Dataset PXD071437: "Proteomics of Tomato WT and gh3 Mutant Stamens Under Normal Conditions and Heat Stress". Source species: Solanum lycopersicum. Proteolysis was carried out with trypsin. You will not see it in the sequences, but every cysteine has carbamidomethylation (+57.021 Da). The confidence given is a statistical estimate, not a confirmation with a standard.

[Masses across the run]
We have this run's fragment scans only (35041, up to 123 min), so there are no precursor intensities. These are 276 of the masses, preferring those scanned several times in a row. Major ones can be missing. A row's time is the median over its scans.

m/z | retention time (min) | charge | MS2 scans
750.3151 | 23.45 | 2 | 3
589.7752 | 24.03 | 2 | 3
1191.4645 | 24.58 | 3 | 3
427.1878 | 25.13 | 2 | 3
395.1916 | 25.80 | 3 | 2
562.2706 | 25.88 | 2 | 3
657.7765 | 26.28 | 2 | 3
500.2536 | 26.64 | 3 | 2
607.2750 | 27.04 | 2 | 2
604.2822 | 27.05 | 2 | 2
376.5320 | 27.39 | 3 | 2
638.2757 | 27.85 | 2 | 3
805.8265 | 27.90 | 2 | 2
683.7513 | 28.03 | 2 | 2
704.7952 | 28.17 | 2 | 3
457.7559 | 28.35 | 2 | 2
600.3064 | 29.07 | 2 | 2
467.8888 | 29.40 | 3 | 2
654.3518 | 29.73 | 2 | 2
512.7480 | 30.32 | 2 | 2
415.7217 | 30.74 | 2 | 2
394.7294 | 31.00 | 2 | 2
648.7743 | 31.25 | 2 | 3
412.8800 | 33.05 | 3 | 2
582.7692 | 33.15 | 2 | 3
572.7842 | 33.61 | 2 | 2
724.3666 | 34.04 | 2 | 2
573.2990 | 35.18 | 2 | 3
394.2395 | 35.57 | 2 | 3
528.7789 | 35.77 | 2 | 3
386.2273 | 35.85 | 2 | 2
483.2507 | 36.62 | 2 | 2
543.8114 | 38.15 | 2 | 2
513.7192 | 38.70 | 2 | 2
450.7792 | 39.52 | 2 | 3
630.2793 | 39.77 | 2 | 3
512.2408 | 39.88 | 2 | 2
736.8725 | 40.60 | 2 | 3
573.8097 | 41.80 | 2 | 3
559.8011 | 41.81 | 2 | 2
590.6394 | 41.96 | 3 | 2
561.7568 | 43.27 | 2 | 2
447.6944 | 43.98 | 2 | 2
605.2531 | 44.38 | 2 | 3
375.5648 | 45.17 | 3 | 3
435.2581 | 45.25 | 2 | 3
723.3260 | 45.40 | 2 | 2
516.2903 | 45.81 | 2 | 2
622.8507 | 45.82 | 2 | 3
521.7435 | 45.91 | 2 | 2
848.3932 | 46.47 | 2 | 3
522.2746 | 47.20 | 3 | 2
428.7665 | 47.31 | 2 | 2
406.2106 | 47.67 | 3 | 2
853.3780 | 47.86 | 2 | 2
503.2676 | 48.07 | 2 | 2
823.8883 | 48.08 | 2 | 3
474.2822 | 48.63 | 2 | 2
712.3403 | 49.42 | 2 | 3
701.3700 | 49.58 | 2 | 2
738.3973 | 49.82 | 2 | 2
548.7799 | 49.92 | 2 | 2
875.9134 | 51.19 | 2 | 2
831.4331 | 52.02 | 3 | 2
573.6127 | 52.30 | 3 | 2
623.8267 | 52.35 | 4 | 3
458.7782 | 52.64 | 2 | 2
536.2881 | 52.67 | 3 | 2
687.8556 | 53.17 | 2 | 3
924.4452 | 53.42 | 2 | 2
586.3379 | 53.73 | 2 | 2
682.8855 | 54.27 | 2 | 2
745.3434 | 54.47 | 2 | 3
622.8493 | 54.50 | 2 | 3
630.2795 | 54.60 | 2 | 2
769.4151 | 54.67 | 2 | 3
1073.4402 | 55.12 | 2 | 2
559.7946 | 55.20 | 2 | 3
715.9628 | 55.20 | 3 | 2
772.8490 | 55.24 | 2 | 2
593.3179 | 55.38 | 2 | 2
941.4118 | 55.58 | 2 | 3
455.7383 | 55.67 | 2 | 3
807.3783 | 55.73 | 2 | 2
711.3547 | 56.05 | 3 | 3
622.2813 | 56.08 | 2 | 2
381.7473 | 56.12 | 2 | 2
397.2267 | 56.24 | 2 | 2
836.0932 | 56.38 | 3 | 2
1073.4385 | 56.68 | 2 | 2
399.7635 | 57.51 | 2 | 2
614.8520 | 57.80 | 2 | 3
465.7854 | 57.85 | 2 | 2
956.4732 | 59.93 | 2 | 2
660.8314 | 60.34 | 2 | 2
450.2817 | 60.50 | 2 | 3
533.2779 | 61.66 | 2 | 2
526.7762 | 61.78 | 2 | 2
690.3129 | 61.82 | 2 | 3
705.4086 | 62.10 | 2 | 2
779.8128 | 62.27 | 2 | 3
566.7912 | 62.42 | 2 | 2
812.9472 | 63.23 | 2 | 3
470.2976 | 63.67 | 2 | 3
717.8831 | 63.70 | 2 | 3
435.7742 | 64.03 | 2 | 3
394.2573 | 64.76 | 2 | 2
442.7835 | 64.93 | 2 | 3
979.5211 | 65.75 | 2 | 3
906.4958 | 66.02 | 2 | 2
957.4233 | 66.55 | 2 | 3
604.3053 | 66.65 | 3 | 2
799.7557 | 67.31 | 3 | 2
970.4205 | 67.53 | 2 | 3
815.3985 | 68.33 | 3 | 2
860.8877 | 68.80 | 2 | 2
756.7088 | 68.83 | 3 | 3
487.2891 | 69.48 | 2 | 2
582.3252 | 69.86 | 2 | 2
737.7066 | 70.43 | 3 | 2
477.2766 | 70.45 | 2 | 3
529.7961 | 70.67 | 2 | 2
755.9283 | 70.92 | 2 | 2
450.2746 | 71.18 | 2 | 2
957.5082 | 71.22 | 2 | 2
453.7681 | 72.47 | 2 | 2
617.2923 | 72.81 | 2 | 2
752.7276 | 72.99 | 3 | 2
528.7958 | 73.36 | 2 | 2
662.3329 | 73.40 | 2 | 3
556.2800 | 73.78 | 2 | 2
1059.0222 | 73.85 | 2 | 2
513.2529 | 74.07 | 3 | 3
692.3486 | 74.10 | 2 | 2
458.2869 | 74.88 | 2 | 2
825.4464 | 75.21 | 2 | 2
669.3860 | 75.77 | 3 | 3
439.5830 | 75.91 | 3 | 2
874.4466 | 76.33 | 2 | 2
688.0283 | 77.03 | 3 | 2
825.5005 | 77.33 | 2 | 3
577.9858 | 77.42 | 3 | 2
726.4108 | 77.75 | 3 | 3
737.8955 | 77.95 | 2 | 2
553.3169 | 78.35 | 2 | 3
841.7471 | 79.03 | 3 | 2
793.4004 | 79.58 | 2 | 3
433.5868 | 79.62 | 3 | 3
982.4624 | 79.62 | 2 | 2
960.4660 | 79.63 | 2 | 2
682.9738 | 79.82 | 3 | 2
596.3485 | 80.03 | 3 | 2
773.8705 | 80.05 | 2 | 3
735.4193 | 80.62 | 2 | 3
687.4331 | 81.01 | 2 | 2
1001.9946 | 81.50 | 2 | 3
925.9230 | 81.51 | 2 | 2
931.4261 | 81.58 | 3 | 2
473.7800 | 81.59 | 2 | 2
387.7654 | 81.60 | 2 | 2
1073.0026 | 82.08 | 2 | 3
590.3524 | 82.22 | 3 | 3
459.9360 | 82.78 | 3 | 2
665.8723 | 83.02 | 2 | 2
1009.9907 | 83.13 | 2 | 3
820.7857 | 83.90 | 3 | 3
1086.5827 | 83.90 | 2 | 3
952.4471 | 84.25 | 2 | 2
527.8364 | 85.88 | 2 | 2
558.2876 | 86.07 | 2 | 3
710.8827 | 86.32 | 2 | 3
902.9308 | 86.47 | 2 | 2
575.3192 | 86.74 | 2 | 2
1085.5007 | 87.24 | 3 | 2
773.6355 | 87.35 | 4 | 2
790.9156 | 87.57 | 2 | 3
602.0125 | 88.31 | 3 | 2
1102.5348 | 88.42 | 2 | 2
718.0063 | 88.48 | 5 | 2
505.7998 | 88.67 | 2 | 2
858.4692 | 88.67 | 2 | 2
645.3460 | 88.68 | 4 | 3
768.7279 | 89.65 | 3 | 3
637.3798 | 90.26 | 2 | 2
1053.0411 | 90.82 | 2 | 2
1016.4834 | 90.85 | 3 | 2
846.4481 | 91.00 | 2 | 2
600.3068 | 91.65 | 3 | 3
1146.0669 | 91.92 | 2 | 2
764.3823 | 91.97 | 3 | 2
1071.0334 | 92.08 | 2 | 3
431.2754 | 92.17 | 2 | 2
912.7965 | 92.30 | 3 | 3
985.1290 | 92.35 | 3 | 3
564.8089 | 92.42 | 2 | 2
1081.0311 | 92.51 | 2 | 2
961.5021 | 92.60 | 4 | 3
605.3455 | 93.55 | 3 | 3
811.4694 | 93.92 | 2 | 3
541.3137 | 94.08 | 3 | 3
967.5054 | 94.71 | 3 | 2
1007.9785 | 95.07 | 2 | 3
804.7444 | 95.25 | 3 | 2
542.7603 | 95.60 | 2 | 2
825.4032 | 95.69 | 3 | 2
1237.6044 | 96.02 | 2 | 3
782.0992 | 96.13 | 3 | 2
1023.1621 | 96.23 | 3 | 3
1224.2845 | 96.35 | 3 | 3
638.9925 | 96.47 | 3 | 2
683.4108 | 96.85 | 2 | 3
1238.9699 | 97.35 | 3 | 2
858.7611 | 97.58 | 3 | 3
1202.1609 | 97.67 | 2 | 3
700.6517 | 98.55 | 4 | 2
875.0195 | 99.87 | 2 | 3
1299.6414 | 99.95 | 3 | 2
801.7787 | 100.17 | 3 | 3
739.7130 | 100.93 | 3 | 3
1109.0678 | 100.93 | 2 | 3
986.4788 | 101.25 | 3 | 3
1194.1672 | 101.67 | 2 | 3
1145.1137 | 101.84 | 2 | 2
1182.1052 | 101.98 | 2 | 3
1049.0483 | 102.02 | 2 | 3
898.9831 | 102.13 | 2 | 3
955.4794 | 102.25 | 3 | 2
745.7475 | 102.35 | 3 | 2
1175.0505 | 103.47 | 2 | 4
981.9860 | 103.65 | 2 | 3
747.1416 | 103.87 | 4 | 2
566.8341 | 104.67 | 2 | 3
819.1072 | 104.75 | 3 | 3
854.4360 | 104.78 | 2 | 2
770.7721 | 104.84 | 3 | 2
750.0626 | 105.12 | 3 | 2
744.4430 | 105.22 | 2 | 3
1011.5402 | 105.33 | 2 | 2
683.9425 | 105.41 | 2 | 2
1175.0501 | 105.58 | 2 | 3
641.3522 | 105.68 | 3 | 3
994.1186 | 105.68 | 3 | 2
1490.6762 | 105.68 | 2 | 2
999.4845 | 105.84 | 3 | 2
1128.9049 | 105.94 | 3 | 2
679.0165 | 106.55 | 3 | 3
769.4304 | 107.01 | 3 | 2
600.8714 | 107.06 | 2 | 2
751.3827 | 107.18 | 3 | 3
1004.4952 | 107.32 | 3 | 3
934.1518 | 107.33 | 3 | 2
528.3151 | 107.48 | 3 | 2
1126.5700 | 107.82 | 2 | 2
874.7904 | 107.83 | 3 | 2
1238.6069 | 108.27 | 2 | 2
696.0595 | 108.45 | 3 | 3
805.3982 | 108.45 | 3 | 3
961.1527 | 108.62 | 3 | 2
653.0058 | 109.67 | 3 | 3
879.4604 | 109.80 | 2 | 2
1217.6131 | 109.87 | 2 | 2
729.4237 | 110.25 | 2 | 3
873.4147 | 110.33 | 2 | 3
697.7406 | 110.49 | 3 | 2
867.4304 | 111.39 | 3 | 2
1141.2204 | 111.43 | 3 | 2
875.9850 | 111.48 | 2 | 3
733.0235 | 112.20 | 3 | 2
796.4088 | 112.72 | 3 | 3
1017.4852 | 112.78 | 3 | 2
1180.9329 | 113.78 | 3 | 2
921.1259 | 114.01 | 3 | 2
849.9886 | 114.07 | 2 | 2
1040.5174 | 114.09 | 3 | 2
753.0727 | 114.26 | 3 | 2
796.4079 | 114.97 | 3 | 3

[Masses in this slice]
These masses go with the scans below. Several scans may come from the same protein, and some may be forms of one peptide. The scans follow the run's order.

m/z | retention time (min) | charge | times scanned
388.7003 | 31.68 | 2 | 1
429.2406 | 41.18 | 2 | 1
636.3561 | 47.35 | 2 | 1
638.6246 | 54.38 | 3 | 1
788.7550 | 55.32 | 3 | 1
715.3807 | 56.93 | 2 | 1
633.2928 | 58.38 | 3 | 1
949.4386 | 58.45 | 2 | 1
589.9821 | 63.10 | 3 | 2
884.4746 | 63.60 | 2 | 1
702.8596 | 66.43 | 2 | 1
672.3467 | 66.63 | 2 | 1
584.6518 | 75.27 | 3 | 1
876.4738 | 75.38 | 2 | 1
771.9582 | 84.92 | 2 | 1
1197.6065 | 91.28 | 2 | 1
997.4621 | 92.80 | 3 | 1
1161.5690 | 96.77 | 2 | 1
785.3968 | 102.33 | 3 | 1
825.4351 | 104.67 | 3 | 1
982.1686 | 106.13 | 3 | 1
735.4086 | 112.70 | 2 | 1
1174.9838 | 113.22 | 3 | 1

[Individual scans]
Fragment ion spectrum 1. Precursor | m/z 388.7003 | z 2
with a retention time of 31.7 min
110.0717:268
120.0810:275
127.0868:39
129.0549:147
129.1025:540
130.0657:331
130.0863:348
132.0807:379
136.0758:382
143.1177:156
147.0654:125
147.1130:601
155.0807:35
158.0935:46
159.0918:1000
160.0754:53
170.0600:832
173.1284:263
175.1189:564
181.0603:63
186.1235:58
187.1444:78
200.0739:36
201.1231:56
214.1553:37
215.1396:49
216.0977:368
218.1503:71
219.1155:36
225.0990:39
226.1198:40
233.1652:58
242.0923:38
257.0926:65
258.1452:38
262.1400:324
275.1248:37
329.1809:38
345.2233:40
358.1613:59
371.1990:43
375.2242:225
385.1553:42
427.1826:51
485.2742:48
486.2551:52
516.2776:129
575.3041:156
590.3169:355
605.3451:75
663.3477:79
Rank 1: none found

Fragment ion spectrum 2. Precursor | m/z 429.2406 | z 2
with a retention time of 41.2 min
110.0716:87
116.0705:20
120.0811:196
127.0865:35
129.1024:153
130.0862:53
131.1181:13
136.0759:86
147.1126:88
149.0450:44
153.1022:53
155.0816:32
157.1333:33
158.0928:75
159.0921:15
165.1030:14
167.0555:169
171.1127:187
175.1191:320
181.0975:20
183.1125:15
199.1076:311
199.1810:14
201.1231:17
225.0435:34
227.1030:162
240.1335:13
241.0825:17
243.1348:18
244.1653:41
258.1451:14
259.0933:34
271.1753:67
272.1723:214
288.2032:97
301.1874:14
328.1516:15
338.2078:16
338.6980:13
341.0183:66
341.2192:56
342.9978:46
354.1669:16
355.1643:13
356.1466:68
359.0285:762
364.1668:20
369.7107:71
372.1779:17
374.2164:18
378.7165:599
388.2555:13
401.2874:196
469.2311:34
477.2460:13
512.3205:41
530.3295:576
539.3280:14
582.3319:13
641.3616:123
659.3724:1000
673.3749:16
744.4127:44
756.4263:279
Rank 1: TPEEILR
Conf.: very high, 99%
Competing matches: -
Interpreted peaks:
110.0716:87 ?
116.0705:20 ?
120.0811:196 ?
127.0865:35 ?
129.1024:153 ?
130.0862:53 ?
131.1181:13 ?
136.0759:86 ?
147.1126:88 ?
149.0450:44 ?
153.1022:53 ?
155.0816:32 ?
157.1333:33 ?
158.0928:75 y1-NH3
159.0921:15 ?
165.1030:14 ?
167.0555:169 ?
171.1127:187 a2
175.1191:320 y1
181.0975:20 b2-H2O
183.1125:15 ?
199.1076:311 b2
199.1810:14 ?
201.1231:17 ?
225.0435:34 ?
227.1030:162 internal PE
240.1335:13 ?
241.0825:17 internal EE-H2O
243.1348:18 internal EI
244.1653:41 ?
258.1451:14 ?
259.0933:34 internal EE
271.1753:67 y2-NH3
272.1723:214 ?
288.2032:97 y2
301.1874:14 ?
328.1516:15 b3
338.2078:16 ?
338.6980:13 ?
341.0183:66 ?
341.2192:56 ?
342.9978:46 ?
354.1669:16 internal EEI-H2O
355.1643:13 ?
356.1466:68 internal PEE
359.0285:762 ?
364.1668:20 ?
369.7107:71 y6-H2O^2
372.1779:17 internal EEI
374.2164:18 ?
378.7165:599 y6^2
388.2555:13 ?
401.2874:196 y3
469.2311:34 internal PEEI
477.2460:13 ?
512.3205:41 y4-H2O
530.3295:576 y4
539.3280:14 ?
582.3319:13 ?
641.3616:123 y5-H2O
659.3724:1000 y5
673.3749:16 ?
744.4127:44 ?
756.4263:279 y6

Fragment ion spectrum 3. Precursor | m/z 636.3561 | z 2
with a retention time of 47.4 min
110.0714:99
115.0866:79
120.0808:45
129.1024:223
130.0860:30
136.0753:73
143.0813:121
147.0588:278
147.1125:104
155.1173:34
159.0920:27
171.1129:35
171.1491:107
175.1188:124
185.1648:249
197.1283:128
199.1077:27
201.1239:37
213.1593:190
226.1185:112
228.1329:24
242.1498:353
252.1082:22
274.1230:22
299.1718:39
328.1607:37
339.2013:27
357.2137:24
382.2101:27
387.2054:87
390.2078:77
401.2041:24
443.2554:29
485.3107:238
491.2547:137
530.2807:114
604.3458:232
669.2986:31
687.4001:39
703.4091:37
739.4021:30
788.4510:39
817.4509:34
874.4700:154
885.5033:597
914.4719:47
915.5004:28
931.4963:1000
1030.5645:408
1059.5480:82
Rank 1: AAVVGGNVLTSQR
Conf.: very high, 99%
Competing matches: -
Interpreted peaks:
110.0714:99 ?
115.0866:79 a2
120.0808:45 ?
129.1024:223 ?
130.0860:30 ?
136.0753:73 ?
143.0813:121 b2
147.0588:278 ?
147.1125:104 ?
155.1173:34 ?
159.0920:27 ?
171.1129:35 internal AV
171.1491:107 ?
175.1188:124 y1
185.1648:249 internal VL-CO
197.1283:128 ?
199.1077:27 ?
201.1239:37 ?
213.1593:190 internal VL
226.1185:112 ?
228.1329:24 ?
242.1498:353 b3
252.1082:22 ?
274.1230:22 ?
299.1718:39 ?
328.1607:37 internal VGGN
339.2013:27 ?
357.2137:24 ?
382.2101:27 ?
387.2054:87 ?
390.2078:77 y3
401.2041:24 ?
443.2554:29 ?
485.3107:238 ?
491.2547:137 y4
530.2807:114 ?
604.3458:232 y5
669.2986:31 ?
687.4001:39 ?
703.4091:37 y6
739.4021:30 ?
788.4510:39 ?
817.4509:34 y7
874.4700:154 y8
885.5033:597 ?
914.4719:47 y9-NH3
915.5004:28 ?
931.4963:1000 y9
1030.5645:408 y10
1059.5480:82 ?

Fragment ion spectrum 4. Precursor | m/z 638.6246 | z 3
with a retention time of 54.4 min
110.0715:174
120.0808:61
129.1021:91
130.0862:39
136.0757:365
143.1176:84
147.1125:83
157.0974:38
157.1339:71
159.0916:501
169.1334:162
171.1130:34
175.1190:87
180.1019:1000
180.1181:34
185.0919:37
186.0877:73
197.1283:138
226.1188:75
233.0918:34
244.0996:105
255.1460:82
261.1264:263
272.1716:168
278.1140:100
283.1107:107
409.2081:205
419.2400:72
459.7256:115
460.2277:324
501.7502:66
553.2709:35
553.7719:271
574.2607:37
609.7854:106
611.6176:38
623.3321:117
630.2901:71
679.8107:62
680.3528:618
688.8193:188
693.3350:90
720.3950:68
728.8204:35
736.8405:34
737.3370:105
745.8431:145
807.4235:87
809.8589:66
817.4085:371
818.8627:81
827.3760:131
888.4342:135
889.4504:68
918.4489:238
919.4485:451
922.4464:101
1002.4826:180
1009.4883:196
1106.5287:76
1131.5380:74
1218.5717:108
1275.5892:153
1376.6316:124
Rank 1: IM[+15.9949]YNTGSENAHGGFFPR
Conf.: very high, 99%
Competing matches: -
Interpreted peaks:
110.0715:174 Imm-H
120.0808:61 Imm-F
129.1021:91 ?
130.0862:39 ?
136.0757:365 Imm-Y
143.1176:84 ?
147.1125:83 ?
157.0974:38 ?
157.1339:71 ?
159.0916:501 ?
169.1334:162 ?
171.1130:34 ?
175.1190:87 y1
180.1019:1000 ?
180.1181:34 ?
185.0919:37 ?
186.0877:73 internal NA
197.1283:138 b2-CH4SO
226.1188:75 ?
233.0918:34 ?
244.0996:105 ?
255.1460:82 y2-NH3
261.1264:263 b2
272.1716:168 y2
278.1140:100 internal YN
283.1107:107 ?
409.2081:205 y7^2
419.2400:72 y3
459.7256:115 ?
460.2277:324 ?
501.7502:66 y9^2
553.2709:35 ?
553.7719:271 ?
574.2607:37 ?
609.7854:106 y11^2
611.6176:38 ?
623.3321:117 y5
630.2901:71 ?
679.8107:62 y13-H2O^2
680.3528:618 y6
688.8193:188 y13^2
693.3350:90 ?
720.3950:68 ?
728.8204:35 ?
736.8405:34 y14-H2O^2
737.3370:105 y14-NH3^2
745.8431:145 y14^2
807.4235:87 ?
809.8589:66 ?
817.4085:371 y7
818.8627:81 y15-NH3^2
827.3760:131 y15^2
888.4342:135 ?
889.4504:68 ?
918.4489:238 ?
919.4485:451 ?
922.4464:101 ?
1002.4826:180 y9
1009.4883:196 ?
1106.5287:76 ?
1131.5380:74 y10
1218.5717:108 y11
1275.5892:153 y12
1376.6316:124 y13

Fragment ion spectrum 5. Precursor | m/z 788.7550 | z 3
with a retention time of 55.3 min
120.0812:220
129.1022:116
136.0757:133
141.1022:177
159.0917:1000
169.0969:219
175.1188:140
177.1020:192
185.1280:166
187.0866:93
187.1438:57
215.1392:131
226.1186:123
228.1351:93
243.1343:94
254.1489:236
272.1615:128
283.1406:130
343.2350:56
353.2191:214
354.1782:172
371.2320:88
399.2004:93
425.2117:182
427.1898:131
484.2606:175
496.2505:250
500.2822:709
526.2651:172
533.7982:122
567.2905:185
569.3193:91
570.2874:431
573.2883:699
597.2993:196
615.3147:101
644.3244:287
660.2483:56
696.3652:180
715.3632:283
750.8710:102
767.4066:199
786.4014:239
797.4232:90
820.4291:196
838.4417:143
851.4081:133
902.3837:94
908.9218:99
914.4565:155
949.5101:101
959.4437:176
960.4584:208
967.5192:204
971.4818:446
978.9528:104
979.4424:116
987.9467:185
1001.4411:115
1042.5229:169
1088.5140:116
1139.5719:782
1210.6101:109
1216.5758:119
Rank 1: no confident match

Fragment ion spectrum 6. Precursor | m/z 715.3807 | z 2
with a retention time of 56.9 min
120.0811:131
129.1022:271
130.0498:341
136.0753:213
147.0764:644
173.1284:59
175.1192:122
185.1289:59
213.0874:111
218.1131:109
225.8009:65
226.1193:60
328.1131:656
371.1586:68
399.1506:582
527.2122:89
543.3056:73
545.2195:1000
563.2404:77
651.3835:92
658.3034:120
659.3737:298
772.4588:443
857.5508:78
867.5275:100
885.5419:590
Rank 1: KTSGSVVLIPDDAQ
Conf.: high, 90%
Competing matches: -
Interpreted peaks:
120.0811:131 ?
129.1022:271 ?
130.0498:341 y1-NH3
136.0753:213 ?
147.0764:644 y1
173.1284:59 ?
175.1192:122 ?
185.1289:59 ?
213.0874:111 internal PD
218.1131:109 y2
225.8009:65 ?
226.1193:60 ?
328.1131:656 internal PDD
371.1586:68 ?
399.1506:582 internal PDDA
527.2122:89 y5-H2O
543.3056:73 ?
545.2195:1000 y5
563.2404:77 ?
651.3835:92 ?
658.3034:120 y6
659.3737:298 b7
772.4588:443 b8
857.5508:78 a9
867.5275:100 b9-H2O
885.5419:590 b9

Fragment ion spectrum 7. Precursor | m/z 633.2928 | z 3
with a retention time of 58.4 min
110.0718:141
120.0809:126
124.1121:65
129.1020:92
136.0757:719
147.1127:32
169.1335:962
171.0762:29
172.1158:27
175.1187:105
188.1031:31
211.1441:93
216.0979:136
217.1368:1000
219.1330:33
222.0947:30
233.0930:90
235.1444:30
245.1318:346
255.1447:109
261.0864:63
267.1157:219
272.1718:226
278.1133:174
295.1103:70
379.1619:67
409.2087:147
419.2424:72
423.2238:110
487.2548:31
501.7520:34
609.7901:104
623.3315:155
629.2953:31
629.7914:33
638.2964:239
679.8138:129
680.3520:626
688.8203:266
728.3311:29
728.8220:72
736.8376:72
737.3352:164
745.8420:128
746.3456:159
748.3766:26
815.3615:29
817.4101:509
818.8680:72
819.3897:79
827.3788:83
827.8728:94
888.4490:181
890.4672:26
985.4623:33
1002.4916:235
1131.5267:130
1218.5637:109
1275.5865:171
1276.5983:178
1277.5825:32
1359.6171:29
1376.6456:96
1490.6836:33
Against scan 4, this peptide measures about 16.00 Da lighter. Recurring here: scan 4's y10, y11, y11^2, y12, y13, y13^2, y14^2 and y15^2. Moved by the same mass: that scan's b2 to 245.1318.
Rank 1: IMYNTGSENAHGGFFPR
Conf.: very high, 99%
Competing matches: -
Interpreted peaks:
110.0718:141 Imm-H
120.0809:126 Imm-F
124.1121:65 ?
129.1020:92 ?
136.0757:719 Imm-Y
147.1127:32 ?
169.1335:962 ?
171.0762:29 ?
172.1158:27 ?
175.1187:105 y1
188.1031:31 internal NT-CO
211.1441:93 ?
216.0979:136 internal NT
217.1368:1000 a2
219.1330:33 ?
222.0947:30 ?
233.0930:90 ?
235.1444:30 ?
245.1318:346 b2
255.1447:109 y2-NH3
261.0864:63 ?
267.1157:219 internal MY-CO
272.1718:226 y2
278.1133:174 internal YN
295.1103:70 internal MY
379.1619:67 internal YNT
409.2087:147 y7^2
419.2424:72 y3
423.2238:110 ?
487.2548:31 ?
501.7520:34 y9^2
609.7901:104 y11^2
623.3315:155 y5
629.2953:31 y12-H2O^2
629.7914:33 y12-H2O^2 M+1
638.2964:239 y12^2
679.8138:129 y13-H2O^2
680.3520:626 y6
688.8203:266 y13^2
728.3311:29 ?
728.8220:72 ?
736.8376:72 y14-H2O^2
737.3352:164 y14-NH3^2
745.8420:128 y14^2
746.3456:159 y14^2 M+1
748.3766:26 ?
815.3615:29 ?
817.4101:509 y7
818.8680:72 y15-NH3^2
819.3897:79 ?
827.3788:83 y15^2
827.8728:94 ?
888.4490:181 y8
890.4672:26 ?
985.4623:33 y9-NH3
1002.4916:235 y9
1131.5267:130 y10
1218.5637:109 y11
1275.5865:171 y12
1276.5983:178 y12 M+1
1277.5825:32 ?
1359.6171:29 y13-NH3
1376.6456:96 y13
1490.6836:33 y14

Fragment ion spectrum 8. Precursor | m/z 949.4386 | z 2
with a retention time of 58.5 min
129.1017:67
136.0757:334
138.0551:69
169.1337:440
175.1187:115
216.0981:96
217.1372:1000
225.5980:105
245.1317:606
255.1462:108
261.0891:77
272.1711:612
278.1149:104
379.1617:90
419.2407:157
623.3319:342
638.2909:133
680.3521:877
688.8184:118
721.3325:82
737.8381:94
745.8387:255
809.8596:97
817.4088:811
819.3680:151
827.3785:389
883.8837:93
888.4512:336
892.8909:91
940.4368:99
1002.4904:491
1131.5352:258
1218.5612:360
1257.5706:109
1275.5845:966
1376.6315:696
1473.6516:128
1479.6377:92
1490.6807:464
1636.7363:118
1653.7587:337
The same neutral mass as scan 7, in a different charge state and at about the same time. The peaks in common include scan 7's y11, y12, y12^2, y13, y13^2, y14, y14^2 and y15^2.
Rank 1: IMYNTGSENAHGGFFPR
Conf.: very high, 99%
Competing matches: -
Interpreted peaks:
129.1017:67 ?
136.0757:334 Imm-Y
138.0551:69 ?
169.1337:440 ?
175.1187:115 y1
216.0981:96 internal NT
217.1372:1000 a2
225.5980:105 ?
245.1317:606 b2
255.1462:108 y2-NH3
261.0891:77 ?
272.1711:612 y2
278.1149:104 internal YN
379.1617:90 internal YNT
419.2407:157 y3
623.3319:342 y5
638.2909:133 y12^2
680.3521:877 y6
688.8184:118 y13^2
721.3325:82 ?
737.8381:94 ?
745.8387:255 y14^2
809.8596:97 ?
817.4088:811 y7
819.3680:151 ?
827.3785:389 y15^2
883.8837:93 y16-H2O^2
888.4512:336 y8
892.8909:91 y16^2
940.4368:99 prec-H2O^2
1002.4904:491 y9
1131.5352:258 y10
1218.5612:360 y11
1257.5706:109 y12-H2O
1275.5845:966 y12
1376.6315:696 y13
1473.6516:128 y14-NH3
1479.6377:92 b14
1490.6807:464 y14
1636.7363:118 y15-NH3
1653.7587:337 y15

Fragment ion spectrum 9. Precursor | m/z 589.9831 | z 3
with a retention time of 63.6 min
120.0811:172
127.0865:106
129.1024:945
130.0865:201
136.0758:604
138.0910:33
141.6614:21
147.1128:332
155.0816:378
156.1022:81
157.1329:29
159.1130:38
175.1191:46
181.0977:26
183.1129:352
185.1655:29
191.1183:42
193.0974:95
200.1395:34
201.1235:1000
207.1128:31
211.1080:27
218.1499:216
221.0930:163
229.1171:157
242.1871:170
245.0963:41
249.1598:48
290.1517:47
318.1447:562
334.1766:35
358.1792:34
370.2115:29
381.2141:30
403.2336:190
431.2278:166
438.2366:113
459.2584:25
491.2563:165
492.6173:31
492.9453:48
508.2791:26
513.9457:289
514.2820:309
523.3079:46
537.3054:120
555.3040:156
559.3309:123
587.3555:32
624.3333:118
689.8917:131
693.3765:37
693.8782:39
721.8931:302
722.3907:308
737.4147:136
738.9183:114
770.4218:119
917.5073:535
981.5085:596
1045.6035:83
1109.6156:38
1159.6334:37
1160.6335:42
Rank 1: EVPGYLKPM[+15.9949]LSVGYAK
Conf.: very high, 99%
Competing matches: -
Interpreted peaks:
120.0811:172 ?
127.0865:106 internal PG-CO
129.1024:945 y1-H2O
130.0865:201 y1-NH3
136.0758:604 Imm-Y
138.0910:33 ?
141.6614:21 ?
147.1128:332 y1
155.0816:378 internal PG
156.1022:81 ?
157.1329:29 ?
159.1130:38 ?
175.1191:46 ?
181.0977:26 ?
183.1129:352 ?
185.1655:29 ?
191.1183:42 ?
193.0974:95 internal GY-CO
200.1395:34 y2-H2O
201.1235:1000 a2
207.1128:31 ?
211.1080:27 b2-H2O
218.1499:216 y2
221.0930:163 internal GY
229.1171:157 b2
242.1871:170 internal LK
245.0963:41 internal PM[+15.9949]
249.1598:48 ?
290.1517:47 ?
318.1447:562 internal PGY
334.1766:35 internal GYL
358.1792:34 internal PM[+15.9949]L
370.2115:29 ?
381.2141:30 y3
403.2336:190 ?
431.2278:166 internal PGYL
438.2366:113 y4
459.2584:25 y9-CH4SO^2
491.2563:165 y9^2
492.6173:31 ?
492.9453:48 ?
508.2791:26 ?
513.9457:289 y14^3
514.2820:309 y14^3 M+1
523.3079:46 y10-CH4SO^2
537.3054:120 y5
555.3040:156 y10^2
559.3309:123 ?
587.3555:32 ?
624.3333:118 y6
689.8917:131 y13-CH4SO^2
693.3765:37 y12^2
693.8782:39 y12^2 M+1
721.8931:302 y13^2
722.3907:308 y13^2 M+1
737.4147:136 y7
738.9183:114 ?
770.4218:119 y14^2
917.5073:535 y9-CH4SO
981.5085:596 y9
1045.6035:83 y10-CH4SO
1109.6156:38 y10
1159.6334:37 ?
1160.6335:42 ?

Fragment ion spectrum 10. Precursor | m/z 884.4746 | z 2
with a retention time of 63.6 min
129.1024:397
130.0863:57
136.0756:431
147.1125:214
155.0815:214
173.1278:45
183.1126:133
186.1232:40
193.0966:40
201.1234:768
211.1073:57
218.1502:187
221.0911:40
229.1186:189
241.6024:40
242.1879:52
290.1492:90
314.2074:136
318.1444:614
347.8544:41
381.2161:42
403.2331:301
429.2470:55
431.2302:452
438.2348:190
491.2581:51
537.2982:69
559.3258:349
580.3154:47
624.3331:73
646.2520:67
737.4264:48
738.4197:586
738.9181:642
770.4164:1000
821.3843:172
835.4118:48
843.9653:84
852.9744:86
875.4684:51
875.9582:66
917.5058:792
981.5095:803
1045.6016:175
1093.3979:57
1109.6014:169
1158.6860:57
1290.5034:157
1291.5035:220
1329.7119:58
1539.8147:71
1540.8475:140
Same neutral mass as scan 9, at another charge and at about the same time. The peaks in common include that scan's y4, y5, y6, y7, y9, y9^2, y10 and y14^2.
Rank 1: EVPGYLKPM[+15.9949]LSVGYAK
Conf.: very high, 99%
Competing matches: -
Interpreted peaks:
129.1024:397 y1-H2O
130.0863:57 y1-NH3
136.0756:431 Imm-Y
147.1125:214 y1
155.0815:214 internal PG
173.1278:45 ?
183.1126:133 ?
186.1232:40 ?
193.0966:40 internal GY-CO
201.1234:768 a2
211.1073:57 b2-H2O
218.1502:187 y2
221.0911:40 internal GY
229.1186:189 b2
241.6024:40 ?
242.1879:52 internal LK
290.1492:90 ?
314.2074:136 ?
318.1444:614 internal PGY
347.8544:41 ?
381.2161:42 y3
403.2331:301 ?
429.2470:55 ?
431.2302:452 internal PGYL
438.2348:190 y4
491.2581:51 y9^2
537.2982:69 y5
559.3258:349 internal PGYLK
580.3154:47 ?
624.3331:73 y6
646.2520:67 ?
737.4264:48 y7
738.4197:586 y14-CH4SO^2
738.9181:642 y14-CH4SO^2 M+1
770.4164:1000 y14^2
821.3843:172 ?
835.4118:48 ?
843.9653:84 ?
852.9744:86 ?
875.4684:51 prec-H2O^2
875.9582:66 prec-NH3^2
917.5058:792 y9-CH4SO
981.5095:803 y9
1045.6016:175 y10-CH4SO
1093.3979:57 ?
1109.6014:169 y10
1158.6860:57 y11-CH4SO
1290.5034:157 ?
1291.5035:220 ?
1329.7119:58 ?
1539.8147:71 y14
1540.8475:140 ?

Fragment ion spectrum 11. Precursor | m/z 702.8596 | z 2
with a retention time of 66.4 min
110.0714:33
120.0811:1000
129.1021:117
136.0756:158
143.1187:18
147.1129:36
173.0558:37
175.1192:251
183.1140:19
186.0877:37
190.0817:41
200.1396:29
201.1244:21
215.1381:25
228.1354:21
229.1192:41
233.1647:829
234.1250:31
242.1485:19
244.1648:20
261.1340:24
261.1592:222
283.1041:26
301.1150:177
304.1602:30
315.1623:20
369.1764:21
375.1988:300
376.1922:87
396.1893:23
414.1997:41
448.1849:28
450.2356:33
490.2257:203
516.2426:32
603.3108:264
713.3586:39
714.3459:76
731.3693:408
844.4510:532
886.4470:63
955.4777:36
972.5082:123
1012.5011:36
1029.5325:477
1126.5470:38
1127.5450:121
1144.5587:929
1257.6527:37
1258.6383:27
Rank 1: FLDGQLQLDAER
Conf.: very high, 99%
Competing matches: -
Interpreted peaks:
110.0714:33 ?
120.0811:1000 Imm-F
129.1021:117 ?
136.0756:158 ?
143.1187:18 ?
147.1129:36 ?
173.0558:37 internal DG
175.1192:251 y1
183.1140:19 ?
186.0877:37 internal GQ
190.0817:41 ?
200.1396:29 ?
201.1244:21 internal LD-CO
215.1381:25 ?
228.1354:21 ?
229.1192:41 internal LD
233.1647:829 a2
234.1250:31 ?
242.1485:19 internal QL
244.1648:20 ?
261.1340:24 ?
261.1592:222 b2
283.1041:26 ?
301.1150:177 internal DGQ
304.1602:30 y2
315.1623:20 ?
369.1764:21 ?
375.1988:300 y3
376.1922:87 ?
396.1893:23 ?
414.1997:41 internal LDGQ
448.1849:28 ?
450.2356:33 ?
490.2257:203 y4
516.2426:32 ?
603.3108:264 y5
713.3586:39 y6-H2O
714.3459:76 y6-NH3
731.3693:408 y6
844.4510:532 y7
886.4470:63 ?
955.4777:36 y8-NH3
972.5082:123 y8
1012.5011:36 b9-H2O
1029.5325:477 y9
1126.5470:38 y10-H2O
1127.5450:121 y10-NH3
1144.5587:929 y10
1257.6527:37 y11
1258.6383:27 ?

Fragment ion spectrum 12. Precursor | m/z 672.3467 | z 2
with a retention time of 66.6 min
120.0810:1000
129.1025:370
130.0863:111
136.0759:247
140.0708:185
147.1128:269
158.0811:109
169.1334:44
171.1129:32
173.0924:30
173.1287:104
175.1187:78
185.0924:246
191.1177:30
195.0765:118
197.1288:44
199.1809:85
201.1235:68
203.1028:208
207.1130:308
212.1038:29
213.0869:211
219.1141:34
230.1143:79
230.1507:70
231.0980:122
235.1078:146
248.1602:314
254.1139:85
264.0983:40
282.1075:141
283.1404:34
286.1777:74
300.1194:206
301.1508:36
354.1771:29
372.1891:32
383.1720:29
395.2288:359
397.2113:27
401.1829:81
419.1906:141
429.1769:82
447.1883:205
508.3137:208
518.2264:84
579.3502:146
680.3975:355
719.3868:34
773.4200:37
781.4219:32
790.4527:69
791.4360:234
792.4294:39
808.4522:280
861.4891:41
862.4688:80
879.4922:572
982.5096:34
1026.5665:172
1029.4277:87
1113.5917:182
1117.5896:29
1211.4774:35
Rank 1: ETSFAQTALFTK
Conf.: very high, 99%
Competing matches: -
Interpreted peaks:
120.0810:1000 Imm-F
129.1025:370 y1-H2O
130.0863:111 y1-NH3
136.0759:247 ?
140.0708:185 ?
147.1128:269 y1
158.0811:109 ?
169.1334:44 ?
171.1129:32 ?
173.0924:30 internal TA
173.1287:104 ?
175.1187:78 ?
185.0924:246 ?
191.1177:30 internal FA-CO
195.0765:118 ?
197.1288:44 ?
199.1809:85 ?
201.1235:68 ?
203.1028:208 a2
207.1130:308 internal SF-CO
212.1038:29 internal QT-H2O
213.0869:211 b2-H2O
219.1141:34 internal FA
230.1143:79 internal QT
230.1507:70 y2-H2O
231.0980:122 b2
235.1078:146 internal SF
248.1602:314 y2
254.1139:85 ?
264.0983:40 ?
282.1075:141 ?
283.1404:34 internal AQT-H2O
286.1777:74 internal TAL
300.1194:206 b3-H2O
301.1508:36 internal AQT
354.1771:29 ?
372.1891:32 internal AQTA
383.1720:29 ?
395.2288:359 y3
397.2113:27 ?
401.1829:81 ?
419.1906:141 ?
429.1769:82 ?
447.1883:205 b4-H2O
508.3137:208 y4
518.2264:84 b5-H2O
579.3502:146 y5
680.3975:355 y6
719.3868:34 ?
773.4200:37 ?
781.4219:32 ?
790.4527:69 y7-H2O
791.4360:234 y7-NH3
792.4294:39 ?
808.4522:280 y7
861.4891:41 y8-H2O
862.4688:80 y8-NH3
879.4922:572 y8
982.5096:34 ?
1026.5665:172 y9
1029.4277:87 ?
1113.5917:182 y10
1117.5896:29 ?
1211.4774:35 ?

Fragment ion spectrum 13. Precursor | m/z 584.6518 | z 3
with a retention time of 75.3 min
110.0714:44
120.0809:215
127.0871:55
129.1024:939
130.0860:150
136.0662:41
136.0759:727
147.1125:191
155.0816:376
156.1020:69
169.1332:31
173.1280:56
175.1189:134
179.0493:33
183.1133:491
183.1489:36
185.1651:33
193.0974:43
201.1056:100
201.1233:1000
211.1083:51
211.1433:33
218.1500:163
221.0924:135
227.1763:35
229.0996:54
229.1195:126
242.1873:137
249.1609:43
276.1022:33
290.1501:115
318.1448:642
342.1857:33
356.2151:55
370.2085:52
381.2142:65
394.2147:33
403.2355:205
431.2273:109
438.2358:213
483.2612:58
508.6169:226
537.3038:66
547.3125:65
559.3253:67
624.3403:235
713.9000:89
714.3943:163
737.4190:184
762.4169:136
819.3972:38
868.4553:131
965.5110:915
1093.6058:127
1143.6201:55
Relative to scan 9, the neutral mass is about 15.99 Da lighter. The peaks in common include scan 9's b2, y1, y2, y3, y4, y5, y6 and y7. Moved by the same mass, divided by the ion's charge: scan 9's y9 to 965.5110, y9^2 to 483.2612, y10 to 1093.6058, y10^2 to 547.3125, y13^2 to 713.9000.
Rank 1: EVPGYLKPMLSVGYAK
Conf.: very high, 99%
Competing matches: -
Interpreted peaks:
110.0714:44 ?
120.0809:215 ?
127.0871:55 internal PG-CO
129.1024:939 y1-H2O
130.0860:150 y1-NH3
136.0662:41 ?
136.0759:727 Imm-Y
147.1125:191 y1
155.0816:376 internal PG
156.1020:69 ?
169.1332:31 ?
173.1280:56 ?
175.1189:134 ?
179.0493:33 ?
183.1133:491 ?
183.1489:36 ?
185.1651:33 ?
193.0974:43 internal GY-CO
201.1056:100 internal PM-CO
201.1233:1000 a2
211.1083:51 b2-H2O
211.1433:33 ?
218.1500:163 y2
221.0924:135 internal GY
227.1763:35 ?
229.0996:54 internal PM
229.1195:126 b2
242.1873:137 internal LK
249.1609:43 ?
276.1022:33 ?
290.1501:115 ?
318.1448:642 internal PGY
342.1857:33 internal PML
356.2151:55 ?
370.2085:52 ?
381.2142:65 y3
394.2147:33 b7^2
403.2355:205 ?
431.2273:109 internal PGYL
438.2358:213 y4
483.2612:58 y9^2
508.6169:226 y14^3
537.3038:66 y5
547.3125:65 y10^2
559.3253:67 internal PGYLK
624.3403:235 y6
713.9000:89 y13^2
714.3943:163 ?
737.4190:184 y7
762.4169:136 y14^2
819.3972:38 ?
868.4553:131 y8
965.5110:915 y9
1093.6058:127 y10
1143.6201:55 ?

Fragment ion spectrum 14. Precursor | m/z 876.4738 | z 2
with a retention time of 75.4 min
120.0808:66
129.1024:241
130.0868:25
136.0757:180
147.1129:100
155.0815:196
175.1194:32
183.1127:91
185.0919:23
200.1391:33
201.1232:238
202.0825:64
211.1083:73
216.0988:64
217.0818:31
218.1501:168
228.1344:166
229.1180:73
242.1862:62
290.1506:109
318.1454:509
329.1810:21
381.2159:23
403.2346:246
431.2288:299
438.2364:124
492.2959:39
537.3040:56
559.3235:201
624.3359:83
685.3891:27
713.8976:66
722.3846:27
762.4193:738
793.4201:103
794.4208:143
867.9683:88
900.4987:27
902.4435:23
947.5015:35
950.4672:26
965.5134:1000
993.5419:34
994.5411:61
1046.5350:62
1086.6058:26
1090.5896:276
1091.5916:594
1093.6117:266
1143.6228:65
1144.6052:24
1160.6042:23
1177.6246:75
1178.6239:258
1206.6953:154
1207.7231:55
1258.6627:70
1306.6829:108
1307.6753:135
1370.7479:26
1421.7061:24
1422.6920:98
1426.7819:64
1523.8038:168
Same neutral mass as scan 13, in a different charge state and at about the same time. Recurring here: scan 13's y3, y4, y5, y6, y9, y10, y13^2 and y14^2.
Rank 1: EVPGYLKPMLSVGYAK
Conf.: very high, 99%
Competing matches: -
Interpreted peaks:
120.0808:66 ?
129.1024:241 y1-H2O
130.0868:25 y1-NH3
136.0757:180 Imm-Y
147.1129:100 y1
155.0815:196 internal PG
175.1194:32 ?
183.1127:91 ?
185.0919:23 ?
200.1391:33 y2-H2O
201.1232:238 a2
202.0825:64 ?
211.1083:73 b2-H2O
216.0988:64 ?
217.0818:31 ?
218.1501:168 y2
228.1344:166 ?
229.1180:73 b2
242.1862:62 internal LK
290.1506:109 ?
318.1454:509 internal PGY
329.1810:21 ?
381.2159:23 y3
403.2346:246 ?
431.2288:299 internal PGYL
438.2364:124 y4
492.2959:39 ?
537.3040:56 y5
559.3235:201 internal PGYLK
624.3359:83 y6
685.3891:27 y12^2
713.8976:66 y13^2
722.3846:27 ?
762.4193:738 y14^2
793.4201:103 ?
794.4208:143 b15-H2O^2
867.9683:88 prec-NH3^2
900.4987:27 ?
902.4435:23 ?
947.5015:35 y9-H2O
950.4672:26 ?
965.5134:1000 y9
993.5419:34 ?
994.5411:61 ?
1046.5350:62 ?
1086.6058:26 ?
1090.5896:276 ?
1091.5916:594 ?
1093.6117:266 y10
1143.6228:65 ?
1144.6052:24 ?
1160.6042:23 ?
1177.6246:75 ?
1178.6239:258 ?
1206.6953:154 y11
1207.7231:55 ?
1258.6627:70 ?
1306.6829:108 ?
1307.6753:135 ?
1370.7479:26 ?
1421.7061:24 ?
1422.6920:98 ?
1426.7819:64 y13
1523.8038:168 ?
Looks chimeric with: LNTDESPSIATEFGIR [z=2] - 175.1194: y1, 228.1344: b2, 329.1810: b3, 492.2959: y4, 722.3846: y6, 793.4201: y7, 993.5419: y9, 1090.5896: y10, 1177.6246: y11

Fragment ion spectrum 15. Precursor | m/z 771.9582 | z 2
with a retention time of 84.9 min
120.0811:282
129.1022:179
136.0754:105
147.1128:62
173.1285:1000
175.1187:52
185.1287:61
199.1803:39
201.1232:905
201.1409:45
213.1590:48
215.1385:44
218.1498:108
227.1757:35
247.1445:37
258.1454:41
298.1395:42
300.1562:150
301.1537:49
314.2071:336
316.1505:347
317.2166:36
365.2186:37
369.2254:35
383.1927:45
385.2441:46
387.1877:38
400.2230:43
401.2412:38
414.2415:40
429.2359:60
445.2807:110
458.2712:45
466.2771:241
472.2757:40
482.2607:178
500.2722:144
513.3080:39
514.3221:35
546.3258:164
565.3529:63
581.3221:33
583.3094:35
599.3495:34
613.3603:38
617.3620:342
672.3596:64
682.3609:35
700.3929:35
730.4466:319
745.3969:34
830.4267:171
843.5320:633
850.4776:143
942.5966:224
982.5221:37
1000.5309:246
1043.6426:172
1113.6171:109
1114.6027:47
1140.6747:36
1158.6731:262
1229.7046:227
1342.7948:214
Rank 1: TVLADTVIIATGAVAK
Conf.: very high, 99%
Competing matches: -
Interpreted peaks:
120.0811:282 ?
129.1022:179 y1-H2O
136.0754:105 ?
147.1128:62 y1
173.1285:1000 a2
175.1187:52 ?
185.1287:61 internal LA
199.1803:39 internal II-CO
201.1232:905 b2
201.1409:45 ?
213.1590:48 internal VL
215.1385:44 ?
218.1498:108 y2
227.1757:35 internal II
247.1445:37 ?
258.1454:41 ?
298.1395:42 ?
300.1562:150 internal LAD
301.1537:49 ?
314.2071:336 b3
316.1505:347 ?
317.2166:36 y3
365.2186:37 ?
369.2254:35 ?
383.1927:45 ?
385.2441:46 b4
387.1877:38 internal ADTV
400.2230:43 ?
401.2412:38 ?
414.2415:40 ?
429.2359:60 ?
445.2807:110 y5
458.2712:45 ?
466.2771:241 ?
472.2757:40 a5
482.2607:178 b5-H2O
500.2722:144 b5
513.3080:39 ?
514.3221:35 ?
546.3258:164 y6
565.3529:63 ?
581.3221:33 ?
583.3094:35 b6-H2O
599.3495:34 y7-H2O
613.3603:38 ?
617.3620:342 y7
672.3596:64 ?
682.3609:35 ?
700.3929:35 b7
730.4466:319 y8
745.3969:34 ?
830.4267:171 ?
843.5320:633 y9
850.4776:143 ?
942.5966:224 y10
982.5221:37 ?
1000.5309:246 ?
1043.6426:172 y11
1113.6171:109 ?
1114.6027:47 ?
1140.6747:36 ?
1158.6731:262 y12
1229.7046:227 y13
1342.7948:214 y14
Looks chimeric with: SLDILGLGTGPEIEK [z=2] - 316.1505: b3, 429.2359: b4, 672.3596: y6, 830.4267: y8, 1000.5309: y10, 1113.6171: y11

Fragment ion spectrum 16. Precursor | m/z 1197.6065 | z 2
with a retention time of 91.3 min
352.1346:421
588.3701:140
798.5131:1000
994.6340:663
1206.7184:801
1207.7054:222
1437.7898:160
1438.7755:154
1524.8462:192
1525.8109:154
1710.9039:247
Rank 1: GYMVSFGQSSGSPDPVPLSALAVK
Conf.: high, 90%
Competing matches: -
Interpreted peaks:
352.1346:421 b3
588.3701:140 y6
798.5131:1000 y8
994.6340:663 y10
1206.7184:801 y12
1207.7054:222 ?
1437.7898:160 y15
1438.7755:154 ?
1524.8462:192 y16
1525.8109:154 ?
1710.9039:247 ?

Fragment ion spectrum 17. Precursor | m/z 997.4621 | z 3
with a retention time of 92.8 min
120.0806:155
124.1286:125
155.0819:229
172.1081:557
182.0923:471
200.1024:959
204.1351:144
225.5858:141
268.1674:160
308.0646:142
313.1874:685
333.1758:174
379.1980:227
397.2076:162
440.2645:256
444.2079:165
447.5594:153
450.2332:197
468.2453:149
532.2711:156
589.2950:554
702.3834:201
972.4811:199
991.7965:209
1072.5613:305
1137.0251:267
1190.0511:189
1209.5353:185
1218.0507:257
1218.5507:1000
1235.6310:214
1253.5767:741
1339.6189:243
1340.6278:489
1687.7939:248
Rank 1: QAITAAGSGCMAALDAEHYLQELGAQEGK
Conf.: high, 90%
Competing matches: -
Interpreted peaks:
120.0806:155 ?
124.1286:125 ?
155.0819:229 ?
172.1081:557 a2
182.0923:471 b2-H2O
200.1024:959 b2
204.1351:144 y2
225.5858:141 ?
268.1674:160 ?
308.0646:142 ?
313.1874:685 b3
333.1758:174 y3
379.1980:227 ?
397.2076:162 b4-NH3
440.2645:256 ?
444.2079:165 y4-NH3
447.5594:153 ?
450.2332:197 ?
468.2453:149 b5-NH3
532.2711:156 y5
589.2950:554 y6
702.3834:201 y7
972.4811:199 ?
991.7965:209 prec-NH3^3
1072.5613:305 y10
1137.0251:267 y21-H2O^2
1190.0511:189 ?
1209.5353:185 y23-NH3^2
1218.0507:257 y23^2
1218.5507:1000 ?
1235.6310:214 y11
1253.5767:741 y24^2
1339.6189:243 y26^2
1340.6278:489 ?
1687.7939:248 y15

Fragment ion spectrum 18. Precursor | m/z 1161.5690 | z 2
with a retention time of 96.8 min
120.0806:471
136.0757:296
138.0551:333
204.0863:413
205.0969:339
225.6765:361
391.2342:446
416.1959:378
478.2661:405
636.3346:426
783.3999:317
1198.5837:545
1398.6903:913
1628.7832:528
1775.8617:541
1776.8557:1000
Rank 1: FGTQIFTETVSNVDFSASPFK
Conf.: high, 90%
Competing matches: -
Interpreted peaks:
120.0806:471 Imm-F
136.0757:296 ?
138.0551:333 ?
204.0863:413 ?
205.0969:339 b2
225.6765:361 ?
391.2342:446 y3
416.1959:378 b4-H2O
478.2661:405 y4
636.3346:426 y6
783.3999:317 y7
1198.5837:545 y11
1398.6903:913 y13
1628.7832:528 y15
1775.8617:541 y16
1776.8557:1000 y16 M+1

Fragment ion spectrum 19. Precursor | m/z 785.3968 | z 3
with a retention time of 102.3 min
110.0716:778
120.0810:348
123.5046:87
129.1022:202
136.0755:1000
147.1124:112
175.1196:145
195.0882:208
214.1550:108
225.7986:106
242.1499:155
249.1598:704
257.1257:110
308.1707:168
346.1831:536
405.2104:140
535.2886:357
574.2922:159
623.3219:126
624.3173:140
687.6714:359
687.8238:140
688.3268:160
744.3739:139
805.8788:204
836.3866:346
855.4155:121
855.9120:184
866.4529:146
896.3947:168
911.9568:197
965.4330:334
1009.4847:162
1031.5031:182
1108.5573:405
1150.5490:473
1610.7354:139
Rank 1: not identified

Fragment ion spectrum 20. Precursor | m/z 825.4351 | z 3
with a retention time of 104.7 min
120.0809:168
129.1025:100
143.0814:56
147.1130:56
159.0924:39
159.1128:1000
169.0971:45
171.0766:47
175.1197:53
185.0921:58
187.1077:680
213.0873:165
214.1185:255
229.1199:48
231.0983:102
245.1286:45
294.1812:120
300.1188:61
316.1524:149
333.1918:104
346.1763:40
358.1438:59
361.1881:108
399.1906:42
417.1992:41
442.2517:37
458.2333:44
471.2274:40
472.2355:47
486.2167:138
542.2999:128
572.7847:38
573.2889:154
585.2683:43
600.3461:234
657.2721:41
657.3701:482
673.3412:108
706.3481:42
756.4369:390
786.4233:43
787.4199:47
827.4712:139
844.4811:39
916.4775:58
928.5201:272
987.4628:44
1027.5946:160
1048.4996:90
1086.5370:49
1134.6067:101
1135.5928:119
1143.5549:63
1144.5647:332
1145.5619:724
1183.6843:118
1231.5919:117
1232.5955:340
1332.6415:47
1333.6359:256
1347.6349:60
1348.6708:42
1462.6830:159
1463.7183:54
Rank 1: AAAFPFTPGMEAVGVVTAVGPGLTGR picked at isotope +1
Conf.: very high, 99%
Competing matches: -
Interpreted peaks:
120.0809:168 Imm-F
129.1025:100 ?
143.0814:56 b2
147.1130:56 ?
159.0924:39 ?
159.1128:1000 ?
169.0971:45 ?
171.0766:47 ?
175.1197:53 y1
185.0921:58 ?
187.1077:680 ?
213.0873:165 ?
214.1185:255 b3
229.1199:48 ?
231.0983:102 ?
245.1286:45 ?
294.1812:120 ?
300.1188:61 ?
316.1524:149 ?
333.1918:104 y3
346.1763:40 internal PFT
358.1438:59 ?
361.1881:108 b4
399.1906:42 ?
417.1992:41 ?
442.2517:37 ?
458.2333:44 b5
471.2274:40 ?
472.2355:47 ?
486.2167:138 ?
542.2999:128 ?
572.7847:38 ?
573.2889:154 ?
585.2683:43 internal PGMEAV
600.3461:234 y6
657.2721:41 ?
657.3701:482 y7
673.3412:108 ?
706.3481:42 b7
756.4369:390 y8
786.4233:43 ?
787.4199:47 ?
827.4712:139 y9
844.4811:39 ?
916.4775:58 ?
928.5201:272 y10
987.4628:44 ?
1027.5946:160 y11
1048.4996:90 ?
1086.5370:49 ?
1134.6067:101 ?
1135.5928:119 ?
1143.5549:63 ?
1144.5647:332 ?
1145.5619:724 ?
1183.6843:118 y13
1231.5919:117 ?
1232.5955:340 ?
1332.6415:47 ?
1333.6359:256 ?
1347.6349:60 b14
1348.6708:42 ?
1462.6830:159 ?
1463.7183:54 ?

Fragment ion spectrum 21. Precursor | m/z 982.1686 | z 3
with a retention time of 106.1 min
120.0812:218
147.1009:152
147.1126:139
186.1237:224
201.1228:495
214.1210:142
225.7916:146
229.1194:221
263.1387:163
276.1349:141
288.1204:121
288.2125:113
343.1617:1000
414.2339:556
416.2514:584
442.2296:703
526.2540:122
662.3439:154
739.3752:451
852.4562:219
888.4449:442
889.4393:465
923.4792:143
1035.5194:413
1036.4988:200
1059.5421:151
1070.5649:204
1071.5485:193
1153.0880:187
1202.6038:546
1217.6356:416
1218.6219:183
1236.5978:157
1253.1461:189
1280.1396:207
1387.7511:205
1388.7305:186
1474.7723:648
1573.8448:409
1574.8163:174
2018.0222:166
Rank 1: VENVVTGEVSDLEVSGLFFAIGHEPATK
Conf.: very high, 99%
Competing matches: -
Interpreted peaks:
120.0812:218 Imm-F
147.1009:152 ?
147.1126:139 y1
186.1237:224 internal NV-CO
201.1228:495 a2
214.1210:142 internal NV
225.7916:146 ?
229.1194:221 b2
263.1387:163 ?
276.1349:141 ?
288.1204:121 internal TGE
288.2125:113 ?
343.1617:1000 b3
414.2339:556 a4
416.2514:584 y4
442.2296:703 b4
526.2540:122 ?
662.3439:154 ?
739.3752:451 y7
852.4562:219 y8
888.4449:442 ?
889.4393:465 ?
923.4792:143 ?
1035.5194:413 ?
1036.4988:200 ?
1059.5421:151 ?
1070.5649:204 y10
1071.5485:193 ?
1153.0880:187 ?
1202.6038:546 y23^2
1217.6356:416 y11
1218.6219:183 ?
1236.5978:157 ?
1253.1461:189 ?
1280.1396:207 ?
1387.7511:205 y13
1388.7305:186 ?
1474.7723:648 y14
1573.8448:409 y15
1574.8163:174 ?
2018.0222:166 y19

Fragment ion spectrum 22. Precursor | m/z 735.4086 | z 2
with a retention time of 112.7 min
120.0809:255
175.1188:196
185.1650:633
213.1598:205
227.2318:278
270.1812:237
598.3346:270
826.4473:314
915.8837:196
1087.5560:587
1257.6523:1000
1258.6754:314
Rank 1: VIGLNFIDIYFR
Conf.: very high, 99%
Competing matches: -
Interpreted peaks:
120.0809:255 Imm-F
175.1188:196 y1
185.1650:633 a2
213.1598:205 b2
227.2318:278 ?
270.1812:237 b3
598.3346:270 y4
826.4473:314 y6
915.8837:196 ?
1087.5560:587 y8
1257.6523:1000 y10
1258.6754:314 ?

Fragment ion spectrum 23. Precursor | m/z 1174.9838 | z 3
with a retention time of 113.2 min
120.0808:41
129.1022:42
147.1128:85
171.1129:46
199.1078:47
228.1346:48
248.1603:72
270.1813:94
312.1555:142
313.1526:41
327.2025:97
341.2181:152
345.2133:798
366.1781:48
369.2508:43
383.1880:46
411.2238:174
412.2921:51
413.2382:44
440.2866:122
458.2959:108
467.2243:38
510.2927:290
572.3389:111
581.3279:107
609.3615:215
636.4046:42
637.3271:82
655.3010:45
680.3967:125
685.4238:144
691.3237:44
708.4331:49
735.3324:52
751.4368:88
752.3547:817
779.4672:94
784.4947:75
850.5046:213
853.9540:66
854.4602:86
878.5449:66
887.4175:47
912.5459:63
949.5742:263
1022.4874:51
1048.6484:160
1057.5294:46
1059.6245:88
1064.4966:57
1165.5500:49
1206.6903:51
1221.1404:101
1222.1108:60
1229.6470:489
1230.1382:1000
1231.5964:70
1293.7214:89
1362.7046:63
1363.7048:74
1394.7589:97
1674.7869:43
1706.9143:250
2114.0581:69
Rank 1: no peptide assigned
Some peaks fit a peptide that may have been co-isolated: VGLVAPIDVVVPPGNTGLDPSQTSFFQVLNIPTK [z=3] - 147.1128: y1, 248.1603: y2, 270.1813: b3, 345.2133: y3, 369.2508: b4, 440.2866: b5, 458.2959: y4, 572.3389: y5, 685.4238: y6, 784.4947: y7, 912.5459: y8, 1059.6245: y9, 1206.6903: y10, 1293.7214: y11, 1394.7589: y12, 1706.9143: y15

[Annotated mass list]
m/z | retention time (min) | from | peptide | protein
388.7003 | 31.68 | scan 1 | unlabelled | -
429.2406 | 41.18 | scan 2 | TPEEILR | Uncharacterized protein (A0A3Q7ENG6)
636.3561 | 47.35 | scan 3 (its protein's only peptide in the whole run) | AAVVGGNVLTSQR | 5-oxoprolinase (A0A3Q7HY45) (rests on one peptide)
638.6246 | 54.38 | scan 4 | IM[+15.9949]YNTGSENAHGGFFPR | Uncharacterized protein (A0A3Q7ENG6)
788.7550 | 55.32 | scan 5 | unlabelled | -
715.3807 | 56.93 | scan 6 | KTSGSVVLIPDDAQ | Probable quinone oxidoreductase (A0A3Q7HLD0)
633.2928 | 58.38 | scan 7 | IMYNTGSENAHGGFFPR | Uncharacterized protein (A0A3Q7ENG6)
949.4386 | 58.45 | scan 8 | IMYNTGSENAHGGFFPR | Uncharacterized protein (A0A3Q7ENG6)
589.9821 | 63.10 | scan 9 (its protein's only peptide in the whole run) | EVPGYLKPM[+15.9949]LSVGYAK | Fiber protein Fb15 (A0A3Q7GV39) (rests on one peptide)
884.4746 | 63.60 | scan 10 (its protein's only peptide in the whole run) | EVPGYLKPM[+15.9949]LSVGYAK | Fiber protein Fb15 (A0A3Q7GV39) (rests on one peptide)
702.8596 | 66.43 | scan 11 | FLDGQLQLDAER | Thioredoxin reductase (A0A3Q7G4N1)
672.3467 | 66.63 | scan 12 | ETSFAQTALFTK | CRM domain-containing protein (A0A3Q7F9W6)
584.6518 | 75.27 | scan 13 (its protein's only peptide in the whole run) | EVPGYLKPMLSVGYAK | Fiber protein Fb15 (A0A3Q7GV39) (rests on one peptide)
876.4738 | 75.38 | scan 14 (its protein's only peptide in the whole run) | EVPGYLKPMLSVGYAK | Fiber protein Fb15 (A0A3Q7GV39) (rests on one peptide)
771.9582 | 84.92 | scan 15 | TVLADTVIIATGAVAK | Thioredoxin reductase (A0A3Q7G4N1)
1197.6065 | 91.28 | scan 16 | GYMVSFGQSSGSPDPVPLSALAVK | Probable quinone oxidoreductase (A0A3Q7HLD0)
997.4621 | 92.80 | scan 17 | QAITAAGSGCMAALDAEHYLQELGAQEGK | Thioredoxin reductase (A0A3Q7G4N1)
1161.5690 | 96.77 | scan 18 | FGTQIFTETVSNVDFSASPFK | Thioredoxin reductase (A0A3Q7G4N1)
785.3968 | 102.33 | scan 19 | unlabelled | -
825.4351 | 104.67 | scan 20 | AAAFPFTPGMEAVGVVTAVGPGLTGR picked at isotope +1 | Probable quinone oxidoreductase (A0A3Q7HLD0)
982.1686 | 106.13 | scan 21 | VENVVTGEVSDLEVSGLFFAIGHEPATK | Thioredoxin reductase (A0A3Q7G4N1)
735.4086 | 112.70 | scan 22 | VIGLNFIDIYFR | Probable quinone oxidoreductase (A0A3Q7HLD0)
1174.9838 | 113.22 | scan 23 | unlabelled | -

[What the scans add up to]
- Scans 2, 4, 7 and 8: 2 peptides of Uncharacterized protein (A0A3Q7ENG6). These scans cover residues 289-312 of its 1337 residues.
- Scans 6, 16, 20 and 22: 4 peptides of Probable quinone oxidoreductase (LOC101250123, A0A3Q7HLD0). These scans cover residues 93-104, 110-135, 289-312 and 371-384 of its 384 residues.
- Scans 11, 15, 17, 18 and 21: 5 peptides of Thioredoxin reductase (LOC101260797, A0A3Q7G4N1). These scans cover residues 81-101, 108-123, 230-269 and 298-326 of its 328 residues.